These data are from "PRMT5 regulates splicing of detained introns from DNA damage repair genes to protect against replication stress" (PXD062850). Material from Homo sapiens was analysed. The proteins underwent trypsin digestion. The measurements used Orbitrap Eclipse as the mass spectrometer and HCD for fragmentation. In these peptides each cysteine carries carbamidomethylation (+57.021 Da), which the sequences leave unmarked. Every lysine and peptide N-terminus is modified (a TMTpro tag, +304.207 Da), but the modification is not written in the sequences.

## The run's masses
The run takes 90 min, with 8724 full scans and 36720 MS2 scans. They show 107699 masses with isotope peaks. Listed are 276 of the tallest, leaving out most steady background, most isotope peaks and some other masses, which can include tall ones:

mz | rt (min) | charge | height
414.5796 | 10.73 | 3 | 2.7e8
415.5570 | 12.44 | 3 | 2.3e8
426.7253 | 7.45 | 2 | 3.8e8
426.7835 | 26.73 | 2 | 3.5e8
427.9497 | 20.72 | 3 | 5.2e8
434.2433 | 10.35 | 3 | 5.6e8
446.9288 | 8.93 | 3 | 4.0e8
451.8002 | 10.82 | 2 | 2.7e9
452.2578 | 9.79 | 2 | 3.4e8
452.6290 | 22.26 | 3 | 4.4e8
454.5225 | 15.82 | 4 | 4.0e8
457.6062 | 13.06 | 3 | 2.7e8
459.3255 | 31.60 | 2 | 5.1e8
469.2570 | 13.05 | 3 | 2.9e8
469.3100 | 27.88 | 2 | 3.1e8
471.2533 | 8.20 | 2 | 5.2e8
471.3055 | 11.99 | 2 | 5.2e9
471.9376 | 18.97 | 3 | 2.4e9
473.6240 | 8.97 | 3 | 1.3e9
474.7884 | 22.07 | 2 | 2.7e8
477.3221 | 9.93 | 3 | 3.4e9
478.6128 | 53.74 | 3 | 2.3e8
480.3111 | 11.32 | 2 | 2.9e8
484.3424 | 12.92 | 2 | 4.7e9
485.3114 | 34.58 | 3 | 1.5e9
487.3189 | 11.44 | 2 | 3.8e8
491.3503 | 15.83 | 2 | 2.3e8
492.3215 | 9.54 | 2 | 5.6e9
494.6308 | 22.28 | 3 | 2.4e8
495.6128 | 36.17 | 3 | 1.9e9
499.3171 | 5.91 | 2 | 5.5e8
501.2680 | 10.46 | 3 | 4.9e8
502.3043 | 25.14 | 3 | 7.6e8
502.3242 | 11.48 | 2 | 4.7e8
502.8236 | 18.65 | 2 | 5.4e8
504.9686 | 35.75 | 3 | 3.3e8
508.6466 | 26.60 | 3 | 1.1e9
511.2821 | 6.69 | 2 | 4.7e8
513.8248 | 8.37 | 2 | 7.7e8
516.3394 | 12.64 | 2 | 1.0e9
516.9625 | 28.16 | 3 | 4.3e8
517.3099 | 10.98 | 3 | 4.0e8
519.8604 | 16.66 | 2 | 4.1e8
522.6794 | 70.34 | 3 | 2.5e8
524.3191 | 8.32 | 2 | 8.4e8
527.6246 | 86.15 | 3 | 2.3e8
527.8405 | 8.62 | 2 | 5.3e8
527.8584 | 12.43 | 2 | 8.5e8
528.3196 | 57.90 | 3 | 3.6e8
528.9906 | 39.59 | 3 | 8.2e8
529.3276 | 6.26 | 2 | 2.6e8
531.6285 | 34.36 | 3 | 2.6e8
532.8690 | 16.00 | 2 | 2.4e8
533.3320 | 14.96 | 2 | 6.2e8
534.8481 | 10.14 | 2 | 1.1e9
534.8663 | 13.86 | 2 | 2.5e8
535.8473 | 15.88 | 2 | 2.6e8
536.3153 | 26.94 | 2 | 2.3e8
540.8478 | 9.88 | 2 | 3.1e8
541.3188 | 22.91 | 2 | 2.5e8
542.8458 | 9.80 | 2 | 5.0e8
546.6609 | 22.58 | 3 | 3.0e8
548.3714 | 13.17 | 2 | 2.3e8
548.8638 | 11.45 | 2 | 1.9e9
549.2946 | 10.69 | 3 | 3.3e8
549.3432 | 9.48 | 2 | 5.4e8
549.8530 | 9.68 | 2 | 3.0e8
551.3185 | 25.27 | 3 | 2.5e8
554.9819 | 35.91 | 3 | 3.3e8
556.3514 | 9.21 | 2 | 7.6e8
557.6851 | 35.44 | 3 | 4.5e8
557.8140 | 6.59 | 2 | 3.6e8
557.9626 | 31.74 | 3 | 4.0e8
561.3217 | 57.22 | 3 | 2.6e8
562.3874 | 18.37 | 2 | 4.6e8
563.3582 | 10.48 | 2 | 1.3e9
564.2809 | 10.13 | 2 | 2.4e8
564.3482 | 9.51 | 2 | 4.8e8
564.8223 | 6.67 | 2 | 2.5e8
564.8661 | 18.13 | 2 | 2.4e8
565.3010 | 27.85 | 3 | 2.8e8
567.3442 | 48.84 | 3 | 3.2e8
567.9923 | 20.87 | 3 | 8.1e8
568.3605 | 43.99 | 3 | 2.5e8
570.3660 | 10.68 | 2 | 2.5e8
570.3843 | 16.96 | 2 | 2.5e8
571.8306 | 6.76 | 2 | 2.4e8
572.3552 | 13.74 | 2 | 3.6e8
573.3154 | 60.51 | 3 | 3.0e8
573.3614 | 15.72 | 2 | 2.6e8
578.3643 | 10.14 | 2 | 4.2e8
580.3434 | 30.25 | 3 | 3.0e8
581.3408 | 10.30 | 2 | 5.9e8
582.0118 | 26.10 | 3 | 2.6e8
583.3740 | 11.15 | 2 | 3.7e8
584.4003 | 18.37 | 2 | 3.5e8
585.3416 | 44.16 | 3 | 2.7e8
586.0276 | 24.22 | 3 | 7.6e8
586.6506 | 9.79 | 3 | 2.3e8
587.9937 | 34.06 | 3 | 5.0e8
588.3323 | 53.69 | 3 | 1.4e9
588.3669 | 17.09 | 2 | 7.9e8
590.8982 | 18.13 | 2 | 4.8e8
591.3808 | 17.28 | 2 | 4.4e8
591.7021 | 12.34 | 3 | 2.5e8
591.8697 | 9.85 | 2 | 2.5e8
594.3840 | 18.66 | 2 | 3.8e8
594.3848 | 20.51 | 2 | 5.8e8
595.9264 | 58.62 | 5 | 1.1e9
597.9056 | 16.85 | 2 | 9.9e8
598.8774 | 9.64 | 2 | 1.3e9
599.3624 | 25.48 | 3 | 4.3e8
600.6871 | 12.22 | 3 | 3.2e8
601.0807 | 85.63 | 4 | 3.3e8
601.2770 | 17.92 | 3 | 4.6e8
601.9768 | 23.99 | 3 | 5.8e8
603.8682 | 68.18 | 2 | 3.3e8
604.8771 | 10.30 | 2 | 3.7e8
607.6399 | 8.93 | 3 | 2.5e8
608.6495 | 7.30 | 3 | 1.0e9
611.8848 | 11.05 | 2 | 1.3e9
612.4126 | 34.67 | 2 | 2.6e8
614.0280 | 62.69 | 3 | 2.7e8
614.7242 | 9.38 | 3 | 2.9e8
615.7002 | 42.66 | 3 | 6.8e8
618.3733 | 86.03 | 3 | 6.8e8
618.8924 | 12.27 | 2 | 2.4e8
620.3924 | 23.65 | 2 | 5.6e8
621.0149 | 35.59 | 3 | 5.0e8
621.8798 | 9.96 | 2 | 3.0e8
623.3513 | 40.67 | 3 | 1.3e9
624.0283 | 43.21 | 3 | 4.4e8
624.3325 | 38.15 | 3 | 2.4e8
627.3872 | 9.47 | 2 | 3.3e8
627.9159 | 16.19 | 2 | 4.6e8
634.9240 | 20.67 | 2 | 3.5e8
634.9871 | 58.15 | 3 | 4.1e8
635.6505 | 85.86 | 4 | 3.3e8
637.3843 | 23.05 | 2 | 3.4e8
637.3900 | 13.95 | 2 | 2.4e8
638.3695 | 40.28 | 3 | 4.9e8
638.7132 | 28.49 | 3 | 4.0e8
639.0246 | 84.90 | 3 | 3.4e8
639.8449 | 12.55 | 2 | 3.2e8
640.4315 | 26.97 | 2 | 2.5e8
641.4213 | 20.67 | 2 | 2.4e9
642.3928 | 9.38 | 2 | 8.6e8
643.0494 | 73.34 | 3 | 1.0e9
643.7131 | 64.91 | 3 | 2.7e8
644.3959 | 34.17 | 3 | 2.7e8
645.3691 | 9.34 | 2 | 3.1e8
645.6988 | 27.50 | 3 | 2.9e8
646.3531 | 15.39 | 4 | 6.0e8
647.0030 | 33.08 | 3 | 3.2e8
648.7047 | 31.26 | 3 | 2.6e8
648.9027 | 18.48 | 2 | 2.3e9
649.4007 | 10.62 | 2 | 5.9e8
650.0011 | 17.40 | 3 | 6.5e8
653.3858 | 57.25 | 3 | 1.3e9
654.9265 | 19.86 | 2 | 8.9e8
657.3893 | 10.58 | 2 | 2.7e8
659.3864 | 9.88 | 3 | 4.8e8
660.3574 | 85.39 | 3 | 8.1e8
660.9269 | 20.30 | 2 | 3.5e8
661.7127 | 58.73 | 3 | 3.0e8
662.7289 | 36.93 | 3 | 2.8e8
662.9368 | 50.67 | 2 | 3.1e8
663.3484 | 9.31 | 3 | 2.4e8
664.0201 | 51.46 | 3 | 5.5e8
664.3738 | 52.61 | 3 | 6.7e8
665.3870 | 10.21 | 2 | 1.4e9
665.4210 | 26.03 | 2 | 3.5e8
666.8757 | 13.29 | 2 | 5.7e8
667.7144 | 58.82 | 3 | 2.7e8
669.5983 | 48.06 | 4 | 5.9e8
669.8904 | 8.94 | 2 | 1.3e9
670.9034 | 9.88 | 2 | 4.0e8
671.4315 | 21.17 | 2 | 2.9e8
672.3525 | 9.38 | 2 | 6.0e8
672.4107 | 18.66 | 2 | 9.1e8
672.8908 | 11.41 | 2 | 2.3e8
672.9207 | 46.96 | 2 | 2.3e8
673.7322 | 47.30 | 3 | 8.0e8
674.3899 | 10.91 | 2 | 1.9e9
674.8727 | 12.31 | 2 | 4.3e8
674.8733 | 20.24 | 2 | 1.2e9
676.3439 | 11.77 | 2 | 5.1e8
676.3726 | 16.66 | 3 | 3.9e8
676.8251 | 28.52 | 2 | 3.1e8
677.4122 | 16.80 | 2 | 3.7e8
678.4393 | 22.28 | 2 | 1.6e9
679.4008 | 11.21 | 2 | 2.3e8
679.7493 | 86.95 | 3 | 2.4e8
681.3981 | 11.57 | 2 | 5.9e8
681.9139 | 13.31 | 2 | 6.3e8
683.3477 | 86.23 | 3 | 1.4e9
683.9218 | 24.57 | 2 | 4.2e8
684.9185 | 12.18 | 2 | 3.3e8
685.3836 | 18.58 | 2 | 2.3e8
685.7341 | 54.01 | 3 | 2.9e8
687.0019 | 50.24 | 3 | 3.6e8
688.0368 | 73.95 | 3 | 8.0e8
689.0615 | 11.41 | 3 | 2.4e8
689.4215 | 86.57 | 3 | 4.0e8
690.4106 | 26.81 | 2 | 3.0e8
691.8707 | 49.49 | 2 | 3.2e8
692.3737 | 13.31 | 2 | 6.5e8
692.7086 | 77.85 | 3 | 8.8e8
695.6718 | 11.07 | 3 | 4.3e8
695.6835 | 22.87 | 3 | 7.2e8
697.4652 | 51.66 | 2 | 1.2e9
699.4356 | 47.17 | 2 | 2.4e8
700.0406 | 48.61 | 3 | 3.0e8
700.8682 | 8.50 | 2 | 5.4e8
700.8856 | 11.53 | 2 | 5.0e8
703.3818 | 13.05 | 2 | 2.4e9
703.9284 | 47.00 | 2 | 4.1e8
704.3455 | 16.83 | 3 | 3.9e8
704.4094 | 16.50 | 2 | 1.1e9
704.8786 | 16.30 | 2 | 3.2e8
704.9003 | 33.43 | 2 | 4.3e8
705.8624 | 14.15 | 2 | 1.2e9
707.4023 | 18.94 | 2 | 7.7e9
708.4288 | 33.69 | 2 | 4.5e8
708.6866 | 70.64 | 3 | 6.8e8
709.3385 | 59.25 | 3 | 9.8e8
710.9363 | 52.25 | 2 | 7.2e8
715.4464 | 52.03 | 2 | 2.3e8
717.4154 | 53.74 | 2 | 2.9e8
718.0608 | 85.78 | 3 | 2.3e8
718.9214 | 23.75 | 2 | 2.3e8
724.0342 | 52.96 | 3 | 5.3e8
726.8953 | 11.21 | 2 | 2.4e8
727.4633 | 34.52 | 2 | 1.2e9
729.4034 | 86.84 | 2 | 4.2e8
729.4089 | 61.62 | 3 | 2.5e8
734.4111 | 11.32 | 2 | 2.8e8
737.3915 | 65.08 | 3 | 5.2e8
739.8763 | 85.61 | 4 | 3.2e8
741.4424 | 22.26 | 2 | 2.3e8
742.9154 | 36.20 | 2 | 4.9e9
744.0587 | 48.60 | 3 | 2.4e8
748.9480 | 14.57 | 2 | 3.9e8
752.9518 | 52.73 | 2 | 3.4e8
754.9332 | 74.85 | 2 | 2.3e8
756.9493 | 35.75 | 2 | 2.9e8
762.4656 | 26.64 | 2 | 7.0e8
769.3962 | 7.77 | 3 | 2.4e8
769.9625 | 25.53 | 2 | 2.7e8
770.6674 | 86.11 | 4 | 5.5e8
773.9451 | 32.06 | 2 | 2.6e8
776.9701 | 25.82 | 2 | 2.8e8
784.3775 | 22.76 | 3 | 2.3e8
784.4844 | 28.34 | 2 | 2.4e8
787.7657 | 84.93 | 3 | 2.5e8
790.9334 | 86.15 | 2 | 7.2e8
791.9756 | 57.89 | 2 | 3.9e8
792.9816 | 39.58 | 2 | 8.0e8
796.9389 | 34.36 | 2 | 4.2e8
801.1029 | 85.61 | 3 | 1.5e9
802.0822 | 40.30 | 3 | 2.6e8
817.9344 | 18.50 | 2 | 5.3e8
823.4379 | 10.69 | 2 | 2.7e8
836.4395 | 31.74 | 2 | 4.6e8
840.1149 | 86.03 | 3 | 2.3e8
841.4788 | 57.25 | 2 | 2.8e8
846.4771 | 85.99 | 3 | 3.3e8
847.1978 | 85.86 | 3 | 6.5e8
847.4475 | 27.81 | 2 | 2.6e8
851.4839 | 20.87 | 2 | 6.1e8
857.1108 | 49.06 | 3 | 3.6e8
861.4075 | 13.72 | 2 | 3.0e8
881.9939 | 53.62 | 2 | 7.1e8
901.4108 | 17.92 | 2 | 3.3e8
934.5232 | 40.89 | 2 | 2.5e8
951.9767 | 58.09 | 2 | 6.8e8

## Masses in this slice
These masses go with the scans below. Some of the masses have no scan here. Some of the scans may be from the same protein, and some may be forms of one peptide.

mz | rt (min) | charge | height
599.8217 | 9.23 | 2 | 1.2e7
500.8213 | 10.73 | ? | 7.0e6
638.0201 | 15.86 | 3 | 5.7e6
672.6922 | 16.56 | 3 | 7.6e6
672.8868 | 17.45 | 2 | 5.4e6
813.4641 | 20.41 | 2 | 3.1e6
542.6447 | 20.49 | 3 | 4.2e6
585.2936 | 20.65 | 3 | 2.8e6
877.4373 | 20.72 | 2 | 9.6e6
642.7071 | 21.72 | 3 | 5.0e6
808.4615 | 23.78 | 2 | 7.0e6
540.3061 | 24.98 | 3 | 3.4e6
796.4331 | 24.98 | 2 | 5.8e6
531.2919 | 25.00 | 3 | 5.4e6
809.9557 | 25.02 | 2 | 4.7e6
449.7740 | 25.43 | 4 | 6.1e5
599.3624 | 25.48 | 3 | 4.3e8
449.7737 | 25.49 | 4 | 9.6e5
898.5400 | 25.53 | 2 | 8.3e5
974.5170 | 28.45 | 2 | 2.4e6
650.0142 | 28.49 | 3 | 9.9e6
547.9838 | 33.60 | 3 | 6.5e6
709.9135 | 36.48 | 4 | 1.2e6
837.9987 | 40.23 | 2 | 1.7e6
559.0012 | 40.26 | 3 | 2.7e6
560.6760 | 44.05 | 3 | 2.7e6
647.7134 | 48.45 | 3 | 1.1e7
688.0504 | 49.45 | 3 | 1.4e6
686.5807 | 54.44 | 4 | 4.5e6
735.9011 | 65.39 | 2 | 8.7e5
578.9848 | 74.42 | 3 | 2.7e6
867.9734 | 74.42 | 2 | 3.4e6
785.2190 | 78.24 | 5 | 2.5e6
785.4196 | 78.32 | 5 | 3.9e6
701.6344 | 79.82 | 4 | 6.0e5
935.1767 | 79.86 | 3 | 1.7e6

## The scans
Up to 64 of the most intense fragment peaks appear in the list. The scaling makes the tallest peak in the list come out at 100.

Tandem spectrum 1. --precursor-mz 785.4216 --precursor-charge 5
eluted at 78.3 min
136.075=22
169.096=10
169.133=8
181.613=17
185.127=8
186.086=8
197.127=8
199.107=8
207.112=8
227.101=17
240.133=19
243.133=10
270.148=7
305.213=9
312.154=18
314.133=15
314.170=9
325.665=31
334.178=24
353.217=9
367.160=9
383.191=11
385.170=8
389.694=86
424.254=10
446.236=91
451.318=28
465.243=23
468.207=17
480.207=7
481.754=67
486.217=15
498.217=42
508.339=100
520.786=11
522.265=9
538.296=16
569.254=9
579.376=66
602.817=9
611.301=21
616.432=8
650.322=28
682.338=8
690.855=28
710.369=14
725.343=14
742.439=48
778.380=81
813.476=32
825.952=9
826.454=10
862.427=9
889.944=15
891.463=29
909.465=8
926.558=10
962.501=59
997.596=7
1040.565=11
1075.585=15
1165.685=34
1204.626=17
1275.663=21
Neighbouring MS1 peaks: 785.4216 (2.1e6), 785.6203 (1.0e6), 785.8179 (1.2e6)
Assigned peaks:
451.318 → y1+
508.339 → y2+
579.376 → y3+
742.439 → y4+
813.476 → y5+
926.558 → y6+
997.596 → y7+
1165.685 → y9+
825.952 → y14++
465.243 → b1+
522.265 → b2+
650.322 → b3+
778.380 → b4+
891.463 → b5+
962.501 → b6+
1075.585 → b7+
1204.626 → b8+
1275.663 → b9+
169.096 → int. AP
169.133 → int. PV-CO
185.127 → int. LA
186.086 → int. GQ
197.127 → int. PV
199.107 → int. TP
227.101 → int. PE
240.133 → int. PAA
243.133 → int. IE
312.154 → int. PVD
314.133 → int. PES
314.170 → int. AIE
353.217 → int. PAAL
383.191 → int. APVD
385.170 → int. PESA
424.254 → int. PAALA
486.217 → int. PESAT
498.217 → int. PVDAD
611.301 → int. PVDADL
136.075 → imm(Y)
305.213 → intact tag
826.454 → y14++ isotope
Top candidate: CGQQLAIEAPVDADLVSTVPESATPAALAYAGK as its M+1 isotope
Estimated confidence: 99%

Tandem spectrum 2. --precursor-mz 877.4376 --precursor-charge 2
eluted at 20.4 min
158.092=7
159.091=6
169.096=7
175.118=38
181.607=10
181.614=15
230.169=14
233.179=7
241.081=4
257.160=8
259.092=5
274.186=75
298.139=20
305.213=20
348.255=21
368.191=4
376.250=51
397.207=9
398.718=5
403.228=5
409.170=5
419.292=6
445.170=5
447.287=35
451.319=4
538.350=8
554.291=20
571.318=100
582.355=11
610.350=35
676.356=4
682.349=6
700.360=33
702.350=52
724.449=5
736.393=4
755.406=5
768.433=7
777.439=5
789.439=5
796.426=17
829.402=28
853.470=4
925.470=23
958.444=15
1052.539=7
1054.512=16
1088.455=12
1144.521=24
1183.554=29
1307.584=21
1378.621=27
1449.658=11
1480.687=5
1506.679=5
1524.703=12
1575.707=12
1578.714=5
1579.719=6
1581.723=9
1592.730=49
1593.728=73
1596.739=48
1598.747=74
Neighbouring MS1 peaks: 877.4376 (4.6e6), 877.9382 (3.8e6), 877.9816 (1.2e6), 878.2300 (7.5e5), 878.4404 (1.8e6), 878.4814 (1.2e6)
Assigned peaks:
175.118 → y1+
274.186 → y2+
403.228 → y3+
571.318 → y5+
700.360 → y6+
829.402 → y7+
958.444 → y8+
1144.521 → y9+
1307.584 → y10+
1378.621 → y11+
376.250 → b1+
447.287 → b2+
610.350 → b3+
796.426 → b4+
925.470 → b5+
1054.512 → b6+
1183.554 → b7+
1480.687 → b10+
158.092 → y1-NH3+
257.160 → y2-NH3+
554.291 → y5-NH3+
682.349 → y6-H2O+
348.255 → a1+
419.292 → a2+
582.355 → a3+
768.433 → a4+
169.096 → int. PA
241.081 → int. EE-H2O
259.092 → int. EE
298.139 → int. EPA
397.207 → int. PAEV
445.170 → int. WEE
159.091 → imm(W)
305.213 → intact tag
Top candidate: AAYWEEEPAEVR
Estimated confidence: 99%

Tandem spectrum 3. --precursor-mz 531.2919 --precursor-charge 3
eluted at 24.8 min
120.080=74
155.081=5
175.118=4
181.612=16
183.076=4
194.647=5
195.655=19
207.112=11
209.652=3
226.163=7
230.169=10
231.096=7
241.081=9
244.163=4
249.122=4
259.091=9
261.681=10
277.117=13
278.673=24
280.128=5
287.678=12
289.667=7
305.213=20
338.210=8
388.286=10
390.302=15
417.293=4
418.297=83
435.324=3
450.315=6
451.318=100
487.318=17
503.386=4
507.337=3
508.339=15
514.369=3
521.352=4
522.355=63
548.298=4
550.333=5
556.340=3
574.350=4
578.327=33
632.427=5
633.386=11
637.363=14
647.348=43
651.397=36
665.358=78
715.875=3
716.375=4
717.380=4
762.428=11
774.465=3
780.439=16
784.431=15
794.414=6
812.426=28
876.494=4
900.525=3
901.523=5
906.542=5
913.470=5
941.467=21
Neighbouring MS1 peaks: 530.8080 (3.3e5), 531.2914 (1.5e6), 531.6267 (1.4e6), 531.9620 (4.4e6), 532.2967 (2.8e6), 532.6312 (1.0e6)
Assigned peaks:
451.318 → y1+
226.163 → y1++
522.355 → y2+
261.681 → y2++
651.397 → y3+
780.439 → y4+
418.297 → b1+
578.327 → b2+
665.358 → b3+
812.426 → b4+
941.467 → b5+
633.386 → y3-H2O+
762.428 → y4-H2O+
647.348 → b3-H2O+
794.414 → b4-H2O+
390.302 → a1+
550.333 → a2+
637.363 → a3+
784.431 → a4+
913.470 → a5+
231.096 → int. EE-CO
241.081 → int. EE-H2O
249.122 → int. FE-CO
259.091 → int. EE
277.117 → int. FE
120.080 → imm(F)
305.213 → intact tag
Top candidate: ICSFEEAK
Estimated confidence: 99%

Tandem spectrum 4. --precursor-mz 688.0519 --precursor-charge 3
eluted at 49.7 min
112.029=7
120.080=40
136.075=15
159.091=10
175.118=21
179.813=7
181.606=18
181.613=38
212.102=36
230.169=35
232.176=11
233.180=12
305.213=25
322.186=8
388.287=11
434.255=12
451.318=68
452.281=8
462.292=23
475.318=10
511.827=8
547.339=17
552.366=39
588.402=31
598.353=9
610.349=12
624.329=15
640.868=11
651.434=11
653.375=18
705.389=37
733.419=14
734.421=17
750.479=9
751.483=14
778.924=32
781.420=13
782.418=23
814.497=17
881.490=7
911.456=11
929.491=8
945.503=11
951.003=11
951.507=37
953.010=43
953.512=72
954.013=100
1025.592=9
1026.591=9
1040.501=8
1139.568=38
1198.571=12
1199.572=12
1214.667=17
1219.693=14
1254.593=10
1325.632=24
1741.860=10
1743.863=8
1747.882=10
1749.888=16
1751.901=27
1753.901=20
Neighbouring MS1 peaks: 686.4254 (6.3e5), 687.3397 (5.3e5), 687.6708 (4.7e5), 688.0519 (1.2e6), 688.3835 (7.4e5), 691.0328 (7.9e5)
Assigned peaks:
175.118 → y1+
322.186 → y2+
653.375 → y5+
782.418 → y6+
911.456 → y7+
1040.501 → y8+
1139.568 → y9+
1254.593 → y10+
1325.632 → y11+
462.292 → b3++
511.827 → b4++
640.868 → b6++
705.389 → b7++
778.924 → b8++
120.080 → imm(F)
305.213 → intact tag
Top candidate: KADVEEEFLAFR
Estimated confidence: 99%

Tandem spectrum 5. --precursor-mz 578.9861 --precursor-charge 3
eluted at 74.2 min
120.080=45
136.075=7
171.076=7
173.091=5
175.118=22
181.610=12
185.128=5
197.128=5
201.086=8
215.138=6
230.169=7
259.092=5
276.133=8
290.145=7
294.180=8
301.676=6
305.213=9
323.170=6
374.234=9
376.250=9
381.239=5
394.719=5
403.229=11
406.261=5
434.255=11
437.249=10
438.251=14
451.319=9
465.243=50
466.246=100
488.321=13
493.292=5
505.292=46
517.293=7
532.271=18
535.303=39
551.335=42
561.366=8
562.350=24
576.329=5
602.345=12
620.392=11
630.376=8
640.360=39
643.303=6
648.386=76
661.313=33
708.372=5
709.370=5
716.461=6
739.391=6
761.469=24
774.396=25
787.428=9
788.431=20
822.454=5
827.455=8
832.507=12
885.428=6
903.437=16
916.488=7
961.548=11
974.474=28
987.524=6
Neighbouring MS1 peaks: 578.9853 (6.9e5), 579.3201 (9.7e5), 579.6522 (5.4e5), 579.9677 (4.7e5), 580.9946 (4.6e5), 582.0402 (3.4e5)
Assigned peaks:
175.118 → y1+
290.145 → y2+
403.229 → y3+
532.271 → y4+
661.313 → y5+
774.396 → y6+
903.437 → y7+
974.474 → y8+
434.255 → b1+
535.303 → b2+
648.386 → b3+
761.469 → b4+
832.507 → b5+
961.548 → b6+
643.303 → y5-H2O+
885.428 → y7-H2O+
517.293 → b2-H2O+
630.376 → b3-H2O+
406.261 → a1+
620.392 → a3+
305.213 → intact tag
Top candidate: ETLIAEIEELDR
Estimated confidence: 99%

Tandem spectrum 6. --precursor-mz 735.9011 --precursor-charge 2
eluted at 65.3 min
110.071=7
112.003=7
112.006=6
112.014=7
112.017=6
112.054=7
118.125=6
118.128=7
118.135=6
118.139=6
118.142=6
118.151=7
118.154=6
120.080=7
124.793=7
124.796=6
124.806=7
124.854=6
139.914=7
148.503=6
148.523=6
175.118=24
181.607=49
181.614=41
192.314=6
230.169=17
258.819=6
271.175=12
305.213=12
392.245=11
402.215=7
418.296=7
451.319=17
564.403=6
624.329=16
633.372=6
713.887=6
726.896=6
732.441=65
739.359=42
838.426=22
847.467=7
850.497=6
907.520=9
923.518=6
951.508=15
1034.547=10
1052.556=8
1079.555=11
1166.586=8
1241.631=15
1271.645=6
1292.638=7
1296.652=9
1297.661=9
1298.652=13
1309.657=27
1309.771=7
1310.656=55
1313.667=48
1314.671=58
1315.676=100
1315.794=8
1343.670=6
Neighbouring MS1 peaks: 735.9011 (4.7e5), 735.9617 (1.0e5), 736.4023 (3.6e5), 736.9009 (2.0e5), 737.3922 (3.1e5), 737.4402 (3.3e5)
Assigned peaks:
175.118 → y1+
633.372 → y5+
732.441 → y6+
847.467 → y7+
1079.555 → y9+
392.245 → b1+
624.329 → b3+
739.359 → b4+
838.426 → b5+
951.508 → b6+
1052.556 → b7+
271.175 → y2-NH3+
402.215 → y3-NH3+
1034.547 → b7-H2O+
923.518 → a6+
726.896 → precursor-H2O++
305.213 → intact tag
Top candidate: SMTDVLTMLR
Estimated confidence: 99%

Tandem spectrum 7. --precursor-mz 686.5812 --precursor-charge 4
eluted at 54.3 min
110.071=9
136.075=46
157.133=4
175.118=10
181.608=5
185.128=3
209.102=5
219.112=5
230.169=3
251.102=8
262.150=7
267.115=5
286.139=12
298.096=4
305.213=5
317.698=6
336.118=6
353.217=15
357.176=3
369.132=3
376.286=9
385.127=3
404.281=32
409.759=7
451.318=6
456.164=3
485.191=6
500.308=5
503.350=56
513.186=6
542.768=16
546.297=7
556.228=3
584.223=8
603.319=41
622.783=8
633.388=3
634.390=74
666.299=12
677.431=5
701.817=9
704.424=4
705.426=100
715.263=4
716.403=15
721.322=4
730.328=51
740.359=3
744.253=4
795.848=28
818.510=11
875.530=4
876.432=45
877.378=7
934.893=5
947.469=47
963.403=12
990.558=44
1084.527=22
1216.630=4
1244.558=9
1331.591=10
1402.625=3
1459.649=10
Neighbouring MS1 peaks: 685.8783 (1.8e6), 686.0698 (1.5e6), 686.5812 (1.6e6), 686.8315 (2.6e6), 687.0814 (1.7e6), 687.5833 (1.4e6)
Assigned peaks:
175.118 → y1+
546.297 → y5+
603.319 → y6+
716.403 → y7+
876.432 → y8+
947.469 → y9+
1084.527 → y10+
542.768 → y10++
1244.558 → y11+
622.783 → y11++
1331.591 → y12+
666.299 → y12++
1402.625 → y13+
701.817 → y13++
1459.649 → y14+
730.328 → y14++
795.848 → y15++
877.378 → y16++
934.893 → y17++
963.403 → y18++
404.281 → b1+
503.350 → b2+
634.390 → b3+
705.426 → b4+
818.510 → b5+
875.530 → b6+
990.558 → b7+
721.322 → y14-H2O++
376.286 → a1+
677.431 → a4+
157.133 → int. AL-CO
185.128 → int. AL
209.102 → int. HA
286.139 → int. LGD
298.096 → int. CH
336.118 → int. GDY
357.176 → int. ALGD
369.132 → int. CHA
385.127 → int. SCH
456.164 → int. ASCH
110.071 → imm(H)
136.075 → imm(Y)
305.213 → intact tag
Top candidate: VVMALGDYMGASCHACIGGTNVR
Estimated confidence: 99%

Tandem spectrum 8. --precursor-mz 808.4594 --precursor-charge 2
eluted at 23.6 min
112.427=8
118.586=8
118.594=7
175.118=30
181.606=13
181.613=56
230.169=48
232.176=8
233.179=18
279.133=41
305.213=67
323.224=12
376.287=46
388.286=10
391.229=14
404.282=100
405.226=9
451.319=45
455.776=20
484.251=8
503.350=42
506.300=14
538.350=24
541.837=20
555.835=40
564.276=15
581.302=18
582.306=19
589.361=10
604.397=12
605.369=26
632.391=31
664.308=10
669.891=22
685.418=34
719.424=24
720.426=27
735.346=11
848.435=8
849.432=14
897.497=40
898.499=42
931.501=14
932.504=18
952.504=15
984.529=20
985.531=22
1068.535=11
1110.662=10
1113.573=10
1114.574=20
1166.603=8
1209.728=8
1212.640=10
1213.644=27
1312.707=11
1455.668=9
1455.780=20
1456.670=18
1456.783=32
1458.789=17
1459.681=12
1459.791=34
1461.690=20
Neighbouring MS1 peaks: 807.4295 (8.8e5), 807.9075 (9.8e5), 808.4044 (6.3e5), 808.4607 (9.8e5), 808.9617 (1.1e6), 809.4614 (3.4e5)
Assigned peaks:
451.319 → y1+
538.350 → y2+
685.418 → y3+
897.497 → y5+
984.529 → y6+
1113.573 → y7+
1212.640 → y8+
404.282 → b1+
503.350 → b2+
632.391 → b3+
719.424 → b4+
931.501 → b6+
484.251 → y6-NH3++
376.287 → a1+
604.397 → a3+
305.213 → intact tag
898.499 → y5+ isotope
985.531 → y6+ isotope
Top candidate: VVESPDFSK
Estimated confidence: 99%
Probable co-eluting peptide: EDDALWPPPDR (2+), giving y1+ 175.118, y5+ 581.302, b3+ 664.308, b4+ 735.346, b5+ 848.435

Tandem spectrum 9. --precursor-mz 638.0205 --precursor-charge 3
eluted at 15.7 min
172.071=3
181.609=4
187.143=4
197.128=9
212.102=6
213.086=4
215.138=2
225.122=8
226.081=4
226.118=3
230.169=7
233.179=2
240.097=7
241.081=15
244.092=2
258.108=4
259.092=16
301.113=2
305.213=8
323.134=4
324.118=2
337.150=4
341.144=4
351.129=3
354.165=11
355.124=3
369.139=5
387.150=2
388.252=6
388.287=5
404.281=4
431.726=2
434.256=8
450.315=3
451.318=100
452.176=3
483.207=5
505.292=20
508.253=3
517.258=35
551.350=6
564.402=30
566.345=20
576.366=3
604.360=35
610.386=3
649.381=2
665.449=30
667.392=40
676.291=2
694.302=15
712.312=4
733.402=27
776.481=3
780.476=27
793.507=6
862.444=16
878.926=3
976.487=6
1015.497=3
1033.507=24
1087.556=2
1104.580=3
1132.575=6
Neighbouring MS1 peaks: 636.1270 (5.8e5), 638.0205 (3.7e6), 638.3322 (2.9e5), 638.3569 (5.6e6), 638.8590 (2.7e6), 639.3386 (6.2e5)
Assigned peaks:
451.318 → y1+
566.345 → y2+
667.392 → y3+
780.476 → y4+
434.256 → b1+
505.292 → b2+
604.360 → b3+
733.402 → b4+
862.444 → b5+
976.487 → b6+
1033.507 → b7+
1132.575 → b8+
649.381 → y3-H2O+
1015.497 → b7-H2O+
576.366 → a3+
1104.580 → a8+
172.071 → int. NG
187.143 → int. IT-CO
197.128 → int. IT-H2O
215.138 → int. IT
226.081 → int. EN-H2O
241.081 → int. EE-H2O
244.092 → int. EN
259.092 → int. EE
301.113 → int. ENG
305.213 → intact tag
Top candidate: EAVEENGVITDK
Estimated confidence: 99%

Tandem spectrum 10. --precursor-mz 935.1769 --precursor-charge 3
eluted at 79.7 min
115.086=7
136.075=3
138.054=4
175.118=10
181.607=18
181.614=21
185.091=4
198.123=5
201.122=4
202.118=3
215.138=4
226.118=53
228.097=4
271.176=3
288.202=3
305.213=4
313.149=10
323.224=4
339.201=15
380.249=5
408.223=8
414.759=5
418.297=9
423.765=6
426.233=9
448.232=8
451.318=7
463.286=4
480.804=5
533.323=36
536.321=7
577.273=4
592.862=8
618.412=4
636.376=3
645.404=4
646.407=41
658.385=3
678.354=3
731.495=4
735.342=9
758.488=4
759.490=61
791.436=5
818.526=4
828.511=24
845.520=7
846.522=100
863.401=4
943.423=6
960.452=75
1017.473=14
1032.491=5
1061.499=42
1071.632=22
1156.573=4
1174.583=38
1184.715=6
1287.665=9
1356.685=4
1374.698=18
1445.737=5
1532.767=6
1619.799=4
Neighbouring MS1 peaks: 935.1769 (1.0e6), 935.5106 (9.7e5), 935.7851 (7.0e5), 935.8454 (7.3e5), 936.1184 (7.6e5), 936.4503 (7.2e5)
Assigned peaks:
175.118 → y1+
288.202 → y2+
448.232 → y3+
577.273 → y4+
735.342 → y6+
863.401 → y7+
960.452 → y8+
1061.499 → y9+
1174.583 → y10+
1287.665 → y11+
1374.698 → y12+
1445.737 → y13+
1532.767 → y14+
1619.799 → y15+
418.297 → b1+
533.323 → b2+
646.407 → b3+
759.490 → b4+
846.522 → b5+
1071.632 → b7+
1184.715 → b8+
271.176 → y2-NH3+
943.423 → y8-NH3+
1156.573 → y10-H2O+
1356.685 → y12-H2O+
828.511 → b5-H2O+
618.412 → a3+
731.495 → a4+
818.526 → a5+
185.091 → int. SP
198.123 → int. PQ-CO
201.122 → int. IS
215.138 → int. LT
226.118 → int. PQ
313.149 → int. SPQ
339.201 → int. PQL
426.233 → int. ISPQ
305.213 → intact tag
Top candidate: LDIISPQLSSASLLTPQSAECLR
Estimated confidence: 99%

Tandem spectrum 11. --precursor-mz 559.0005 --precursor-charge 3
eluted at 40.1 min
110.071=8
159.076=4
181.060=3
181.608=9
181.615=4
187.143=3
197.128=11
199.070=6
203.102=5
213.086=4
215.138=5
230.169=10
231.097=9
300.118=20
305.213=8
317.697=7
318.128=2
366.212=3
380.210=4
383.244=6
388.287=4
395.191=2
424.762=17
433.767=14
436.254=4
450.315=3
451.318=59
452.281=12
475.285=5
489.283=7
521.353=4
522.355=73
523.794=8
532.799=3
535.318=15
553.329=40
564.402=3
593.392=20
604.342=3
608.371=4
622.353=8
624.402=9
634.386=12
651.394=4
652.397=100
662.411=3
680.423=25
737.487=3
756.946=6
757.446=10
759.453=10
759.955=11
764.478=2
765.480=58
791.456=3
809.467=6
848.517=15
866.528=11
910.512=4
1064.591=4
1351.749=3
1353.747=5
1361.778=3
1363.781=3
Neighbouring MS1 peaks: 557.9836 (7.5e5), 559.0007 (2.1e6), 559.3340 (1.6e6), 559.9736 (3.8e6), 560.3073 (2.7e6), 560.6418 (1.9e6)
Assigned peaks:
451.318 → y1+
522.355 → y2+
593.392 → y3+
680.423 → y4+
809.467 → y5+
910.512 → y6+
452.281 → b1+
553.329 → b2+
652.397 → b3+
765.480 → b4+
866.528 → b5+
662.411 → y4-H2O+
791.456 → y5-H2O+
535.318 → b2-H2O+
634.386 → b3-H2O+
848.517 → b5-H2O+
1064.591 → b7-H2O+
624.402 → a3+
737.487 → a4+
159.076 → int. SA
187.143 → int. LT-CO
197.128 → int. LT-H2O
203.102 → int. TE-CO
213.086 → int. TE-H2O
215.138 → int. LT
231.097 → int. TE
300.118 → int. TES-H2O
318.128 → int. TES
305.213 → intact tag
Top candidate: FTVLTESAAK
Estimated confidence: 99%

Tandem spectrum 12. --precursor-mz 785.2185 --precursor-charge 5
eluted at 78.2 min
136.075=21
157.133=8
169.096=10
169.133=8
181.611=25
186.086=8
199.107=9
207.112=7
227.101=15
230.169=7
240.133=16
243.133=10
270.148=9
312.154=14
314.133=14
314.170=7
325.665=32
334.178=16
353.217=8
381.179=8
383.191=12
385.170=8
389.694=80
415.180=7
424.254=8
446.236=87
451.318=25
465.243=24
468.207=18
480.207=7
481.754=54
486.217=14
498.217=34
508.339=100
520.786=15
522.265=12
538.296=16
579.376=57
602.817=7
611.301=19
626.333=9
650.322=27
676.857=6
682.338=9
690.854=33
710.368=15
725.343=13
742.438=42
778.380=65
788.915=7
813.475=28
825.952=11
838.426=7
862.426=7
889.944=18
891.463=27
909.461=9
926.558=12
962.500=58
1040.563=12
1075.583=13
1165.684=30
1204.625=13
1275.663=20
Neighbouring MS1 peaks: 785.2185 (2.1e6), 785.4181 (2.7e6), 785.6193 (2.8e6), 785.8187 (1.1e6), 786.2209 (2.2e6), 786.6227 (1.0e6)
Assigned peaks:
451.318 → y1+
508.339 → y2+
579.376 → y3+
742.438 → y4+
813.475 → y5+
926.558 → y6+
1165.684 → y9+
825.952 → y14++
465.243 → b1+
522.265 → b2+
650.322 → b3+
778.380 → b4+
891.463 → b5+
962.500 → b6+
1075.583 → b7+
1204.625 → b8+
1275.663 → b9+
169.096 → int. AP
186.086 → int. GQ
199.107 → int. TP
227.101 → int. PE
240.133 → int. PAA
243.133 → int. IE
312.154 → int. PVD
314.133 → int. PES
314.170 → int. AIE
353.217 → int. PAAL
383.191 → int. APVD
385.170 → int. PESA
415.180 → int. DADL
424.254 → int. PAALA
486.217 → int. PESAT
498.217 → int. PVDAD
611.301 → int. PVDADL
136.075 → imm(Y)
Top candidate: CGQQLAIEAPVDADLVSTVPESATPAALAYAGK
Estimated confidence: 99%

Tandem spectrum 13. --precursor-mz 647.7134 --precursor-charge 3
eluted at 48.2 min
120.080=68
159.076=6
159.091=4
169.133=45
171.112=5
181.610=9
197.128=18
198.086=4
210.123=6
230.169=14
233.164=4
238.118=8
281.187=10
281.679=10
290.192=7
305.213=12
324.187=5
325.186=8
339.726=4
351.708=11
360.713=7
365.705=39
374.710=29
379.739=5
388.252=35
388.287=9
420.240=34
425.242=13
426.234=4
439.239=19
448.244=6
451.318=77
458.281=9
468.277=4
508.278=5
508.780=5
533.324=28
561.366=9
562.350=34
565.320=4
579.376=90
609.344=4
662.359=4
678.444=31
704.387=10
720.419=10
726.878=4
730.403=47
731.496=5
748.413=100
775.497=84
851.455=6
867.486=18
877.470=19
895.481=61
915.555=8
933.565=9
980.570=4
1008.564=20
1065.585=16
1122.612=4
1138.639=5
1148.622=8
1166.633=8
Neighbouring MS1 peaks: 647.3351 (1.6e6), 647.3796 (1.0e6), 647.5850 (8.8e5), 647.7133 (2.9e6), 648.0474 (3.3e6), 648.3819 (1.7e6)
Assigned peaks:
451.318 → y1+
579.376 → y2+
290.192 → y2++
678.444 → y3+
339.726 → y3++
775.497 → y4+
388.252 → y4++
933.565 → y6+
420.240 → b1+
533.324 → b2+
748.413 → b4+
895.481 → b5+
1008.564 → b6+
1065.585 → b7+
1166.633 → b8+
561.366 → y2-H2O+
562.350 → y2-NH3+
281.679 → y2-NH3++
379.739 → y4-NH3++
915.555 → y6-H2O+
458.281 → y6-H2O++
730.403 → b4-H2O+
877.470 → b5-H2O+
1148.622 → b8-H2O+
720.419 → a4+
867.486 → a5+
980.570 → a6+
1138.639 → a8+
159.076 → int. GT
169.133 → int. PV-CO
171.112 → int. LG
197.128 → int. PV
325.186 → int. PVQ
426.234 → int. TPVQ
120.080 → imm(F)
305.213 → intact tag
Top candidate: DINTFLGTPVQK
Estimated confidence: 99%

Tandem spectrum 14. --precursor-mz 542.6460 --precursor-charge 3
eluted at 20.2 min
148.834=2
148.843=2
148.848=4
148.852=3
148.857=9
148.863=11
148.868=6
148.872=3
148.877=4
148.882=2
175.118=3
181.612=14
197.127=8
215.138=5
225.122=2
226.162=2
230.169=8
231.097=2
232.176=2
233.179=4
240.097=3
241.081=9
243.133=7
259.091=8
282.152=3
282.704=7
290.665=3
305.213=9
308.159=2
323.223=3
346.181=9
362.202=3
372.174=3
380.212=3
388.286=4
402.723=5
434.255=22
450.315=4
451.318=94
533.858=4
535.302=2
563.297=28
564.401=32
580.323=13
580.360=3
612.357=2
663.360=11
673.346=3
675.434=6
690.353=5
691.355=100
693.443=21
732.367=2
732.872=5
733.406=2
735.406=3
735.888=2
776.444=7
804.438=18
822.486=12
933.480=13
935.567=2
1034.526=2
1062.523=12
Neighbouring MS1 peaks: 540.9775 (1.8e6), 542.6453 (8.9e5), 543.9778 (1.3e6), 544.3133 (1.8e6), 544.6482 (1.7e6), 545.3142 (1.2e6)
Assigned peaks:
451.318 → y1+
226.162 → y1++
564.401 → y2+
282.704 → y2++
693.443 → y3+
822.486 → y4+
935.567 → y5+
434.255 → b1+
563.297 → b2+
691.355 → b3+
804.438 → b4+
933.480 → b5+
1062.523 → b6+
675.434 → y3-H2O+
673.346 → b3-H2O+
535.302 → a2+
663.360 → a3+
776.444 → a4+
1034.526 → a6+
215.138 → int. IE-CO
225.122 → int. IE-H2O
231.097 → int. EE-CO
241.081 → int. EE-H2O
243.133 → int. IE
259.091 → int. EE
372.174 → int. IEE
305.213 → intact tag
Top candidate: EEQIEELK
Estimated confidence: 99%

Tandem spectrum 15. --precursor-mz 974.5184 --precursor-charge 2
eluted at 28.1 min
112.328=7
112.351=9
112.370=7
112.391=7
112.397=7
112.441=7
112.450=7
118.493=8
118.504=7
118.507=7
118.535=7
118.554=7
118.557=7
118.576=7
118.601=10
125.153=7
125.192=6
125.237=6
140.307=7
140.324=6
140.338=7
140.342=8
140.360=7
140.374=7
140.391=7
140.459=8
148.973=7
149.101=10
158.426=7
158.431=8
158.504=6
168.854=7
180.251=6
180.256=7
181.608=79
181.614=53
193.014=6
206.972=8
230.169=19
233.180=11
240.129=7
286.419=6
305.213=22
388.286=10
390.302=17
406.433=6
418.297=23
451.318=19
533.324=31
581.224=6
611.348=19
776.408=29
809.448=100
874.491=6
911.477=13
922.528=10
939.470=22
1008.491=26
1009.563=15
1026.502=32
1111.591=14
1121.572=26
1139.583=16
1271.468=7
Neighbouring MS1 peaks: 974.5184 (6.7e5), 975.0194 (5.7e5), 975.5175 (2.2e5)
Assigned peaks:
451.318 → y1+
611.348 → y2+
809.448 → y4+
922.528 → y5+
1009.563 → y6+
418.297 → b1+
533.324 → b2+
776.408 → b4+
939.470 → b5+
1026.502 → b6+
1139.583 → b7+
1008.491 → b6-H2O+
1121.572 → b7-H2O+
390.302 → a1+
911.477 → a5+
1111.591 → a7+
305.213 → intact tag
Top candidate: IDENYSLPTCK
Estimated confidence: 99%

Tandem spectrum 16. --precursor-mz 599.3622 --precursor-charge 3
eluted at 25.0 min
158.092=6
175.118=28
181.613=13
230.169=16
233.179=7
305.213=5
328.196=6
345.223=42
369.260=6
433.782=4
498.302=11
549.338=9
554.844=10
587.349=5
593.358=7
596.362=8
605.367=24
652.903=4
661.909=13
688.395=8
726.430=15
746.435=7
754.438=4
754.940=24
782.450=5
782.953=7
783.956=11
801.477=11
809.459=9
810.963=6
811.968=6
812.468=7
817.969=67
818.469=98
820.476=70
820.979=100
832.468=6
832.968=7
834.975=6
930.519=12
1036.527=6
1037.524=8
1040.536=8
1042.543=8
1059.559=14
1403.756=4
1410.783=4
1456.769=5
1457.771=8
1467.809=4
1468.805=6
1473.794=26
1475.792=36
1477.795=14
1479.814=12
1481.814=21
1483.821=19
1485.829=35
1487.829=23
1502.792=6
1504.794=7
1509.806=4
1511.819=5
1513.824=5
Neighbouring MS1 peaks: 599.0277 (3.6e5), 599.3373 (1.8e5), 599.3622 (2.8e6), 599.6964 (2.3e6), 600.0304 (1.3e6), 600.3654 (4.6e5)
Assigned peaks:
175.118 → y1+
345.223 → y3+
587.349 → y5+
688.395 → y6+
801.477 → y7+
930.519 → y8+
1059.559 → y9+
369.260 → b1++
433.782 → b2++
498.302 → b3++
554.844 → b4++
605.367 → b5++
661.909 → b6++
726.430 → b7++
754.940 → b8++
158.092 → y1-NH3+
328.196 → y3-NH3+
1042.543 → y9-NH3+
596.362 → b5-H2O++
652.903 → b6-H2O++
746.435 → b8-NH3++
593.358 → precursor-H2O+++
305.213 → intact tag
Top candidate: KEELTLEGIR
Estimated confidence: 99%

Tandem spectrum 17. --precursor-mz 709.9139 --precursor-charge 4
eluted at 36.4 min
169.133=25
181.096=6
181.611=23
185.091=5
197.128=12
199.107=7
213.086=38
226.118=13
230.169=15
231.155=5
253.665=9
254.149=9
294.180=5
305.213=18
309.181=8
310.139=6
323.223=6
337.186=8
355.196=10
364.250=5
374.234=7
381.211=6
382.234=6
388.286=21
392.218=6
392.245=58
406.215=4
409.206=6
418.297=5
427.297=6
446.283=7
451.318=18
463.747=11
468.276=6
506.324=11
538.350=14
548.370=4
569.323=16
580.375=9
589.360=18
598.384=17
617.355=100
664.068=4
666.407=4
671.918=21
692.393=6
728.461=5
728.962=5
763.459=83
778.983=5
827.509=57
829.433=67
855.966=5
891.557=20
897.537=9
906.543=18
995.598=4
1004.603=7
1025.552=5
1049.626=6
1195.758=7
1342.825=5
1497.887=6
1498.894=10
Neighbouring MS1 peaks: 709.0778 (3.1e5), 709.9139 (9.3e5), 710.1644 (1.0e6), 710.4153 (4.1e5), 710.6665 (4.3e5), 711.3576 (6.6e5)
Assigned peaks:
451.318 → y1+
538.350 → y2+
666.407 → y3+
763.459 → y4+
382.234 → y4++
1195.758 → y5+
598.384 → y5++
1342.825 → y6+
671.918 → y6++
728.461 → y7++
778.983 → y8++
827.509 → y9++
906.543 → y11++
1004.603 → y13++
392.245 → b1+
617.355 → b3+
829.433 → b5+
1025.552 → b7+
897.537 → y11-H2O++
995.598 → y13-H2O++
364.250 → a1+
589.360 → a3+
169.133 → int. PV-CO
181.096 → int. TP-H2O
185.091 → int. PD-CO
197.128 → int. PV
199.107 → int. TP
213.086 → int. PD
226.118 → int. PQ
254.149 → int. PVG
310.139 → int. PDP
355.196 → int. PVGT
409.206 → int. PDPV
580.375 → int. FK
891.557 → int. PTIFK
305.213 → intact tag
728.962 → y7++ isotope
Top candidate: SPQPDPVGTPTIFKPQSK
Estimated confidence: 99%

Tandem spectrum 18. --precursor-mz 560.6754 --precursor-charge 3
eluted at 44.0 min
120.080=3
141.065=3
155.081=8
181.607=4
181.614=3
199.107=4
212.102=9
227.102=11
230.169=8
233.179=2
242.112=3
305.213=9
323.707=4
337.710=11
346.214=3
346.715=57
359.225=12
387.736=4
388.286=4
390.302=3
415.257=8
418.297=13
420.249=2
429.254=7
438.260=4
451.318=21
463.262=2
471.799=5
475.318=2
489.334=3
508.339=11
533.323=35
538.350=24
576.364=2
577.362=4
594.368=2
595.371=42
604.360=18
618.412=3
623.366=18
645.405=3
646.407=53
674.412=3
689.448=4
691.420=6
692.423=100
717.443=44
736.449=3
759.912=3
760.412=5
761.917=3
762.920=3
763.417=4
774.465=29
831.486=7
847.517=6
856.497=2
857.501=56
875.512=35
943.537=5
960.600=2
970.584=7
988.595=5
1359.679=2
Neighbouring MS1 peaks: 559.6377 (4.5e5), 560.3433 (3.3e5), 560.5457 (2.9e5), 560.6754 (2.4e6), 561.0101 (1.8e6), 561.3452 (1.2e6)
Assigned peaks:
451.318 → y1+
538.350 → y2+
595.371 → y3+
692.423 → y4+
346.715 → y4++
418.297 → b1+
533.323 → b2+
646.407 → b3+
717.443 → b4+
774.465 → b5+
875.512 → b6+
988.595 → b7+
577.362 → y3-H2O+
674.412 → y4-H2O+
337.710 → y4-H2O++
857.501 → b6-H2O+
970.584 → b7-H2O+
390.302 → a1+
618.412 → a3+
689.448 → a4+
847.517 → a6+
960.600 → a7+
155.081 → int. PG
242.112 → int. PGS
305.213 → intact tag
Top candidate: LDLAGTLPGSK
Estimated confidence: 99%

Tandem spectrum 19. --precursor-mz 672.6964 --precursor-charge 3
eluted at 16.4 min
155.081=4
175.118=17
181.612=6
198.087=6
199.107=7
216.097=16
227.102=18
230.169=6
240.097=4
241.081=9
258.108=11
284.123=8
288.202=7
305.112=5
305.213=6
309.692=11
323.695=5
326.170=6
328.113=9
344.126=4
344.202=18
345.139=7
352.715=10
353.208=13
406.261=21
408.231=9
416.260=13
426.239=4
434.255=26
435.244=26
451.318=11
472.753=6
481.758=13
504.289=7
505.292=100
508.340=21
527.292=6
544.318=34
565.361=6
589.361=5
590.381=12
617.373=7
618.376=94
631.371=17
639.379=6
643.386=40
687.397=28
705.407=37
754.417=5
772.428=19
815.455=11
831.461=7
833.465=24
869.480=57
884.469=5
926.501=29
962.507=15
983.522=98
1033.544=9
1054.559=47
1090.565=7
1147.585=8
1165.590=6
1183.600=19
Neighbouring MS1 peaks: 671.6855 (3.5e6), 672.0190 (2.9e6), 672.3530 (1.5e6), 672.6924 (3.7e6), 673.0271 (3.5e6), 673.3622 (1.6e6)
Assigned peaks:
175.118 → y1+
288.202 → y2+
416.260 → y3+
544.318 → y4+
643.386 → y5+
772.428 → y6+
869.480 → y7+
435.244 → y7++
926.501 → y8+
983.522 → y9+
1054.559 → y10+
1183.600 → y11+
434.255 → b1+
505.292 → b2+
618.376 → b3+
705.407 → b4+
833.465 → b5+
962.507 → b6+
1033.544 → b7+
1090.565 → b8+
1147.585 → b9+
527.292 → y4-NH3+
754.417 → y6-H2O+
426.239 → y7-H2O++
1165.590 → y11-H2O+
687.397 → b4-H2O+
815.455 → b5-H2O+
406.261 → a1+
590.381 → a3+
155.081 → int. GP
198.087 → int. SQ-H2O
199.107 → int. PE-CO
216.097 → int. SQ
227.102 → int. PE
240.097 → int. QE-H2O
258.108 → int. QE
284.123 → int. GPE
326.170 → int. PEV
345.139 → int. SQE
305.213 → intact tag
Top candidate: EALSQEAGGPEVQQLR
Estimated confidence: 90%

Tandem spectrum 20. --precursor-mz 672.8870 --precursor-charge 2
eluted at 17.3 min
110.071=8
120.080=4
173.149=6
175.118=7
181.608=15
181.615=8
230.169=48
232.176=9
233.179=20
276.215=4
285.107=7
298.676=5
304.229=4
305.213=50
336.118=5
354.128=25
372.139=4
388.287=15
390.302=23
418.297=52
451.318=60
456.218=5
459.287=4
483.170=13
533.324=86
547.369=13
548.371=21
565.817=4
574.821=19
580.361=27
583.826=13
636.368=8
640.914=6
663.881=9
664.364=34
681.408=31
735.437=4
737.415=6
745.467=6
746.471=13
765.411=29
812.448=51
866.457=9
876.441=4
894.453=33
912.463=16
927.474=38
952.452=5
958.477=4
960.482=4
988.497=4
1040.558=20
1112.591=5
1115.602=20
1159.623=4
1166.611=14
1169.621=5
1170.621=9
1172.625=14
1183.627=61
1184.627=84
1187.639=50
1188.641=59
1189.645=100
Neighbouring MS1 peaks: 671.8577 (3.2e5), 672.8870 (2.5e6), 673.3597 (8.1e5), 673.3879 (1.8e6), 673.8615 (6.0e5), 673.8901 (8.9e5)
Assigned peaks: none made
Top candidate: unidentified

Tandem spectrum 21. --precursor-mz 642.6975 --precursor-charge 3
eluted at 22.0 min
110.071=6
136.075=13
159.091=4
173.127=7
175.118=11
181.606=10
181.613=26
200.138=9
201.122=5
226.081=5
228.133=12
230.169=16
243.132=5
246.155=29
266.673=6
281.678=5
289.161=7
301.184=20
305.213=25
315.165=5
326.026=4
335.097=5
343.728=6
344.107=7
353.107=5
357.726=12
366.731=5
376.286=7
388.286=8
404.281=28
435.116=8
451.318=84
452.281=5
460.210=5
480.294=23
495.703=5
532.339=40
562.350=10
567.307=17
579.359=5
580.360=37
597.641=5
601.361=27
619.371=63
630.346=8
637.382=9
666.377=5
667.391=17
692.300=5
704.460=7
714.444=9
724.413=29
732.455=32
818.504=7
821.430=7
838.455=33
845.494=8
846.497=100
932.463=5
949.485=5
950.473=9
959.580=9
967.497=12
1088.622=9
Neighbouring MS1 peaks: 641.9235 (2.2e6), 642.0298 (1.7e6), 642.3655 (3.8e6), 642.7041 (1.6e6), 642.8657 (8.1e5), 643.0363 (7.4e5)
Assigned peaks:
451.318 → y1+
580.360 → y2+
667.391 → y3+
724.413 → y4+
838.455 → y5+
967.497 → y6+
404.281 → b1+
532.339 → b2+
619.371 → b3+
732.455 → b4+
846.497 → b5+
959.580 → b6+
1088.622 → b7+
562.350 → y2-H2O+
281.678 → y2-H2O++
821.430 → y5-NH3+
949.485 → y6-H2O+
950.473 → y6-NH3+
601.361 → b3-H2O+
714.444 → b4-H2O+
376.286 → a1+
704.460 → a4+
818.504 → a5+
173.127 → int. SL-CO
200.138 → int. LN-CO
201.122 → int. SL
228.133 → int. LN
243.132 → int. IE
315.165 → int. SLN
305.213 → intact tag
Top candidate: VQSLNIENGSEK
Estimated confidence: 99%

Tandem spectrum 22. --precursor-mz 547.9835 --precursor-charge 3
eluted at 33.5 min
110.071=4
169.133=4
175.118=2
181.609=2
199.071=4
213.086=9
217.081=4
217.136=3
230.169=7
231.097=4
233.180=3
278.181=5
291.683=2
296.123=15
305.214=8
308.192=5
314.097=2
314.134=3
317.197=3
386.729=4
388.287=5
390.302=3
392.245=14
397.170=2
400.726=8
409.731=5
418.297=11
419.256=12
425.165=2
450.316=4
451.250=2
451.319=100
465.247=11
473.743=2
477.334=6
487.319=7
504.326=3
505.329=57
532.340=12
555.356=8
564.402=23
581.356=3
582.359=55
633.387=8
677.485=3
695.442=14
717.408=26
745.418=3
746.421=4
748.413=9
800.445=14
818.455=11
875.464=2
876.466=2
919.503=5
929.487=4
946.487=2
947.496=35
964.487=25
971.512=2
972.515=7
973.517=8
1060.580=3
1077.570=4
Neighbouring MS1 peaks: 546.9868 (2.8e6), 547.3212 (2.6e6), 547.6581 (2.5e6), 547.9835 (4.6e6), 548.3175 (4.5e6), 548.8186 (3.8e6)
Assigned peaks:
451.319 → y1+
582.359 → y2+
291.683 → y2++
695.442 → y3+
392.245 → b1+
505.329 → b2+
717.408 → b4+
818.455 → b5+
947.496 → b6+
1060.580 → b7+
487.319 → b2-H2O+
800.445 → b5-H2O+
929.487 → b6-H2O+
477.334 → a2+
919.503 → a6+
199.071 → int. DT-H2O
213.086 → int. PD
217.081 → int. DT
231.097 → int. TE
296.123 → int. PDT-H2O
314.134 → int. PDT
305.214 → intact tag
Top candidate: SLPDTELMK
Estimated confidence: 99%

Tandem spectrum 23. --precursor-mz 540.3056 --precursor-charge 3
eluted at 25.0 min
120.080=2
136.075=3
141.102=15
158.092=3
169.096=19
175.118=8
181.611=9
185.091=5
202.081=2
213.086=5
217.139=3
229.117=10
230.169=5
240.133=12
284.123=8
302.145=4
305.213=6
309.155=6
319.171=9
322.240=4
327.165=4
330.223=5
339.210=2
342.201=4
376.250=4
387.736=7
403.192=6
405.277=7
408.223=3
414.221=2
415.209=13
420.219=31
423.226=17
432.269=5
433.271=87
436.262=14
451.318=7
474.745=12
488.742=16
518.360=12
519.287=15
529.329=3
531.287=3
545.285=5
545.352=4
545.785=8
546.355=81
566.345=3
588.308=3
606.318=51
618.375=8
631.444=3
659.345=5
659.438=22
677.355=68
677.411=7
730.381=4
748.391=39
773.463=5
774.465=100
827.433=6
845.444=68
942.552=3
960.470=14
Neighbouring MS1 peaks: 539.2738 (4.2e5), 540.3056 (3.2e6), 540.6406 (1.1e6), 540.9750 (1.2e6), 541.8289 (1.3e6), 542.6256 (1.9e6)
Assigned peaks:
175.118 → y1+
319.171 → y3+
420.219 → y4+
519.287 → y5+
606.318 → y6+
677.355 → y7+
748.391 → y8+
845.444 → y9+
423.226 → y9++
960.470 → y10+
433.271 → b1+
546.355 → b2+
659.438 → b3+
774.465 → b4+
942.552 → b6+
158.092 → y1-NH3+
302.145 → y3-NH3+
403.192 → y4-NH3+
588.308 → y6-H2O+
659.345 → y7-H2O+
730.381 → y8-H2O+
827.433 → y9-H2O+
414.221 → y9-H2O++
529.329 → b2-NH3+
405.277 → a1+
518.360 → a2+
631.444 → a3+
141.102 → int. PA-CO
169.096 → int. PA
185.091 → int. DP-CO
213.086 → int. DP
229.117 → int. LD
240.133 → int. PAA
284.123 → int. DPA
327.165 → int. PAAS
342.201 → int. ILD
305.213 → intact tag
Top candidate: QILDPAASVTGSR
Estimated confidence: 99%

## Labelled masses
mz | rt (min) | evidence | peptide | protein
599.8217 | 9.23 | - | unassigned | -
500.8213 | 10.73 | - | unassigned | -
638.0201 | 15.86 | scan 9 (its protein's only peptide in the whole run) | EAVEENGVITDK | PBK (rests on one peptide)
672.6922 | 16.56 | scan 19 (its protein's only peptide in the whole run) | EALSQEAGGPEVQQLR | KLHL42 (rests on one peptide)
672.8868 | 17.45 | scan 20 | unassigned | -
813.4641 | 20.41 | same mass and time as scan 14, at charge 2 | EEQIEELK | TRIP11
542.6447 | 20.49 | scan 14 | EEQIEELK | TRIP11
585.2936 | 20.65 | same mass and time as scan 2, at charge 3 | AAYWEEEPAEVR | SEC23IP
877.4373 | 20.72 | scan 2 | AAYWEEEPAEVR | SEC23IP
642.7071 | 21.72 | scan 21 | VQSLNIENGSEK | TRIP11
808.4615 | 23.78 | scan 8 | VVESPDFSK | SEC23IP
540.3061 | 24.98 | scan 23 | QILDPAASVTGSR | MKI67
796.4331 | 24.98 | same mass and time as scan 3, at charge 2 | ICSFEEAK | PPP3CB
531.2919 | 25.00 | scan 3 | ICSFEEAK | PPP3CB
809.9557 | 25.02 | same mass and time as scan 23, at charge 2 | QILDPAASVTGSR | MKI67
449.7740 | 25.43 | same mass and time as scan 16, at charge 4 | KEELTLEGIR | EIF4A1
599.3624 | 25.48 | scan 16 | KEELTLEGIR | EIF4A1
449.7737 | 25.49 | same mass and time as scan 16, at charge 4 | KEELTLEGIR | EIF4A1
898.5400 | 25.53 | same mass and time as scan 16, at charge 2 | KEELTLEGIR | EIF4A1
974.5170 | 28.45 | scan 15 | IDENYSLPTCK | SEC23IP
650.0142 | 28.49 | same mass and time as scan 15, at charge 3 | IDENYSLPTCK | SEC23IP
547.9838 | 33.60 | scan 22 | SLPDTELMK | MKI67
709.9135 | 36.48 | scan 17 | SPQPDPVGTPTIFKPQSK | MKI67
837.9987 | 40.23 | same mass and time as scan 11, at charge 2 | FTVLTESAAK | NEFL
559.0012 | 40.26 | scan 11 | FTVLTESAAK | NEFL
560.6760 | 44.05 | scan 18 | LDLAGTLPGSK | MKI67
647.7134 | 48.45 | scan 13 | DINTFLGTPVQK | MKI67
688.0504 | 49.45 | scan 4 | KADVEEEFLAFR | MKI67
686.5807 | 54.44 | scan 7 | VVMALGDYMGASCHACIGGTNVR | EIF4A1
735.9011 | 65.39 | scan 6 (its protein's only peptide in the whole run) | SMTDVLTMLR | KIAA1217 (rests on one peptide)
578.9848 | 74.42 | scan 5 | ETLIAEIEELDR | TRIP11
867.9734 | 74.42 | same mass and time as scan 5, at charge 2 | ETLIAEIEELDR | TRIP11
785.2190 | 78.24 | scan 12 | CGQQLAIEAPVDADLVSTVPESATPAALAYAGK | PPAT
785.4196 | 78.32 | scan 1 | CGQQLAIEAPVDADLVSTVPESATPAALAYAGK as its M+1 isotope | PPAT
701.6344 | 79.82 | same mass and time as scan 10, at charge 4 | LDIISPQLSSASLLTPQSAECLR | TRIP11
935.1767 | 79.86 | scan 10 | LDIISPQLSSASLLTPQSAECLR | TRIP11

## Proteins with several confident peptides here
- Scans 2, 8 and 15: 3 peptides of SEC23-interacting protein (SEC23IP, Q9Y6Y8). These scans cover residues 330-341, 805-815 and 923-931 of its 1000 residues.
- Scans 4, 13, 17, 18, 22 and 23: 6 peptides of Proliferation marker protein Ki-67 (MKI67, P46013). These scans cover residues 969-977, 1198-1208, 1794-1805, 1883-1894, 2223-2240 and 2531-2543 of its 3256 residues.
- Scans 5, 10, 14 and 21: 4 peptides of Thyroid receptor-interacting protein 11 (TRIP11, Q15643). These scans cover residues 491-502, 999-1010, 1309-1331 and 1744-1751 of its 1979 residues.
- Scans 7 and 16: 2 peptides of Eukaryotic initiation factor 4A-I (EIF4A1, P60842). These scans cover residues 119-141 and 238-247 of its 406 residues.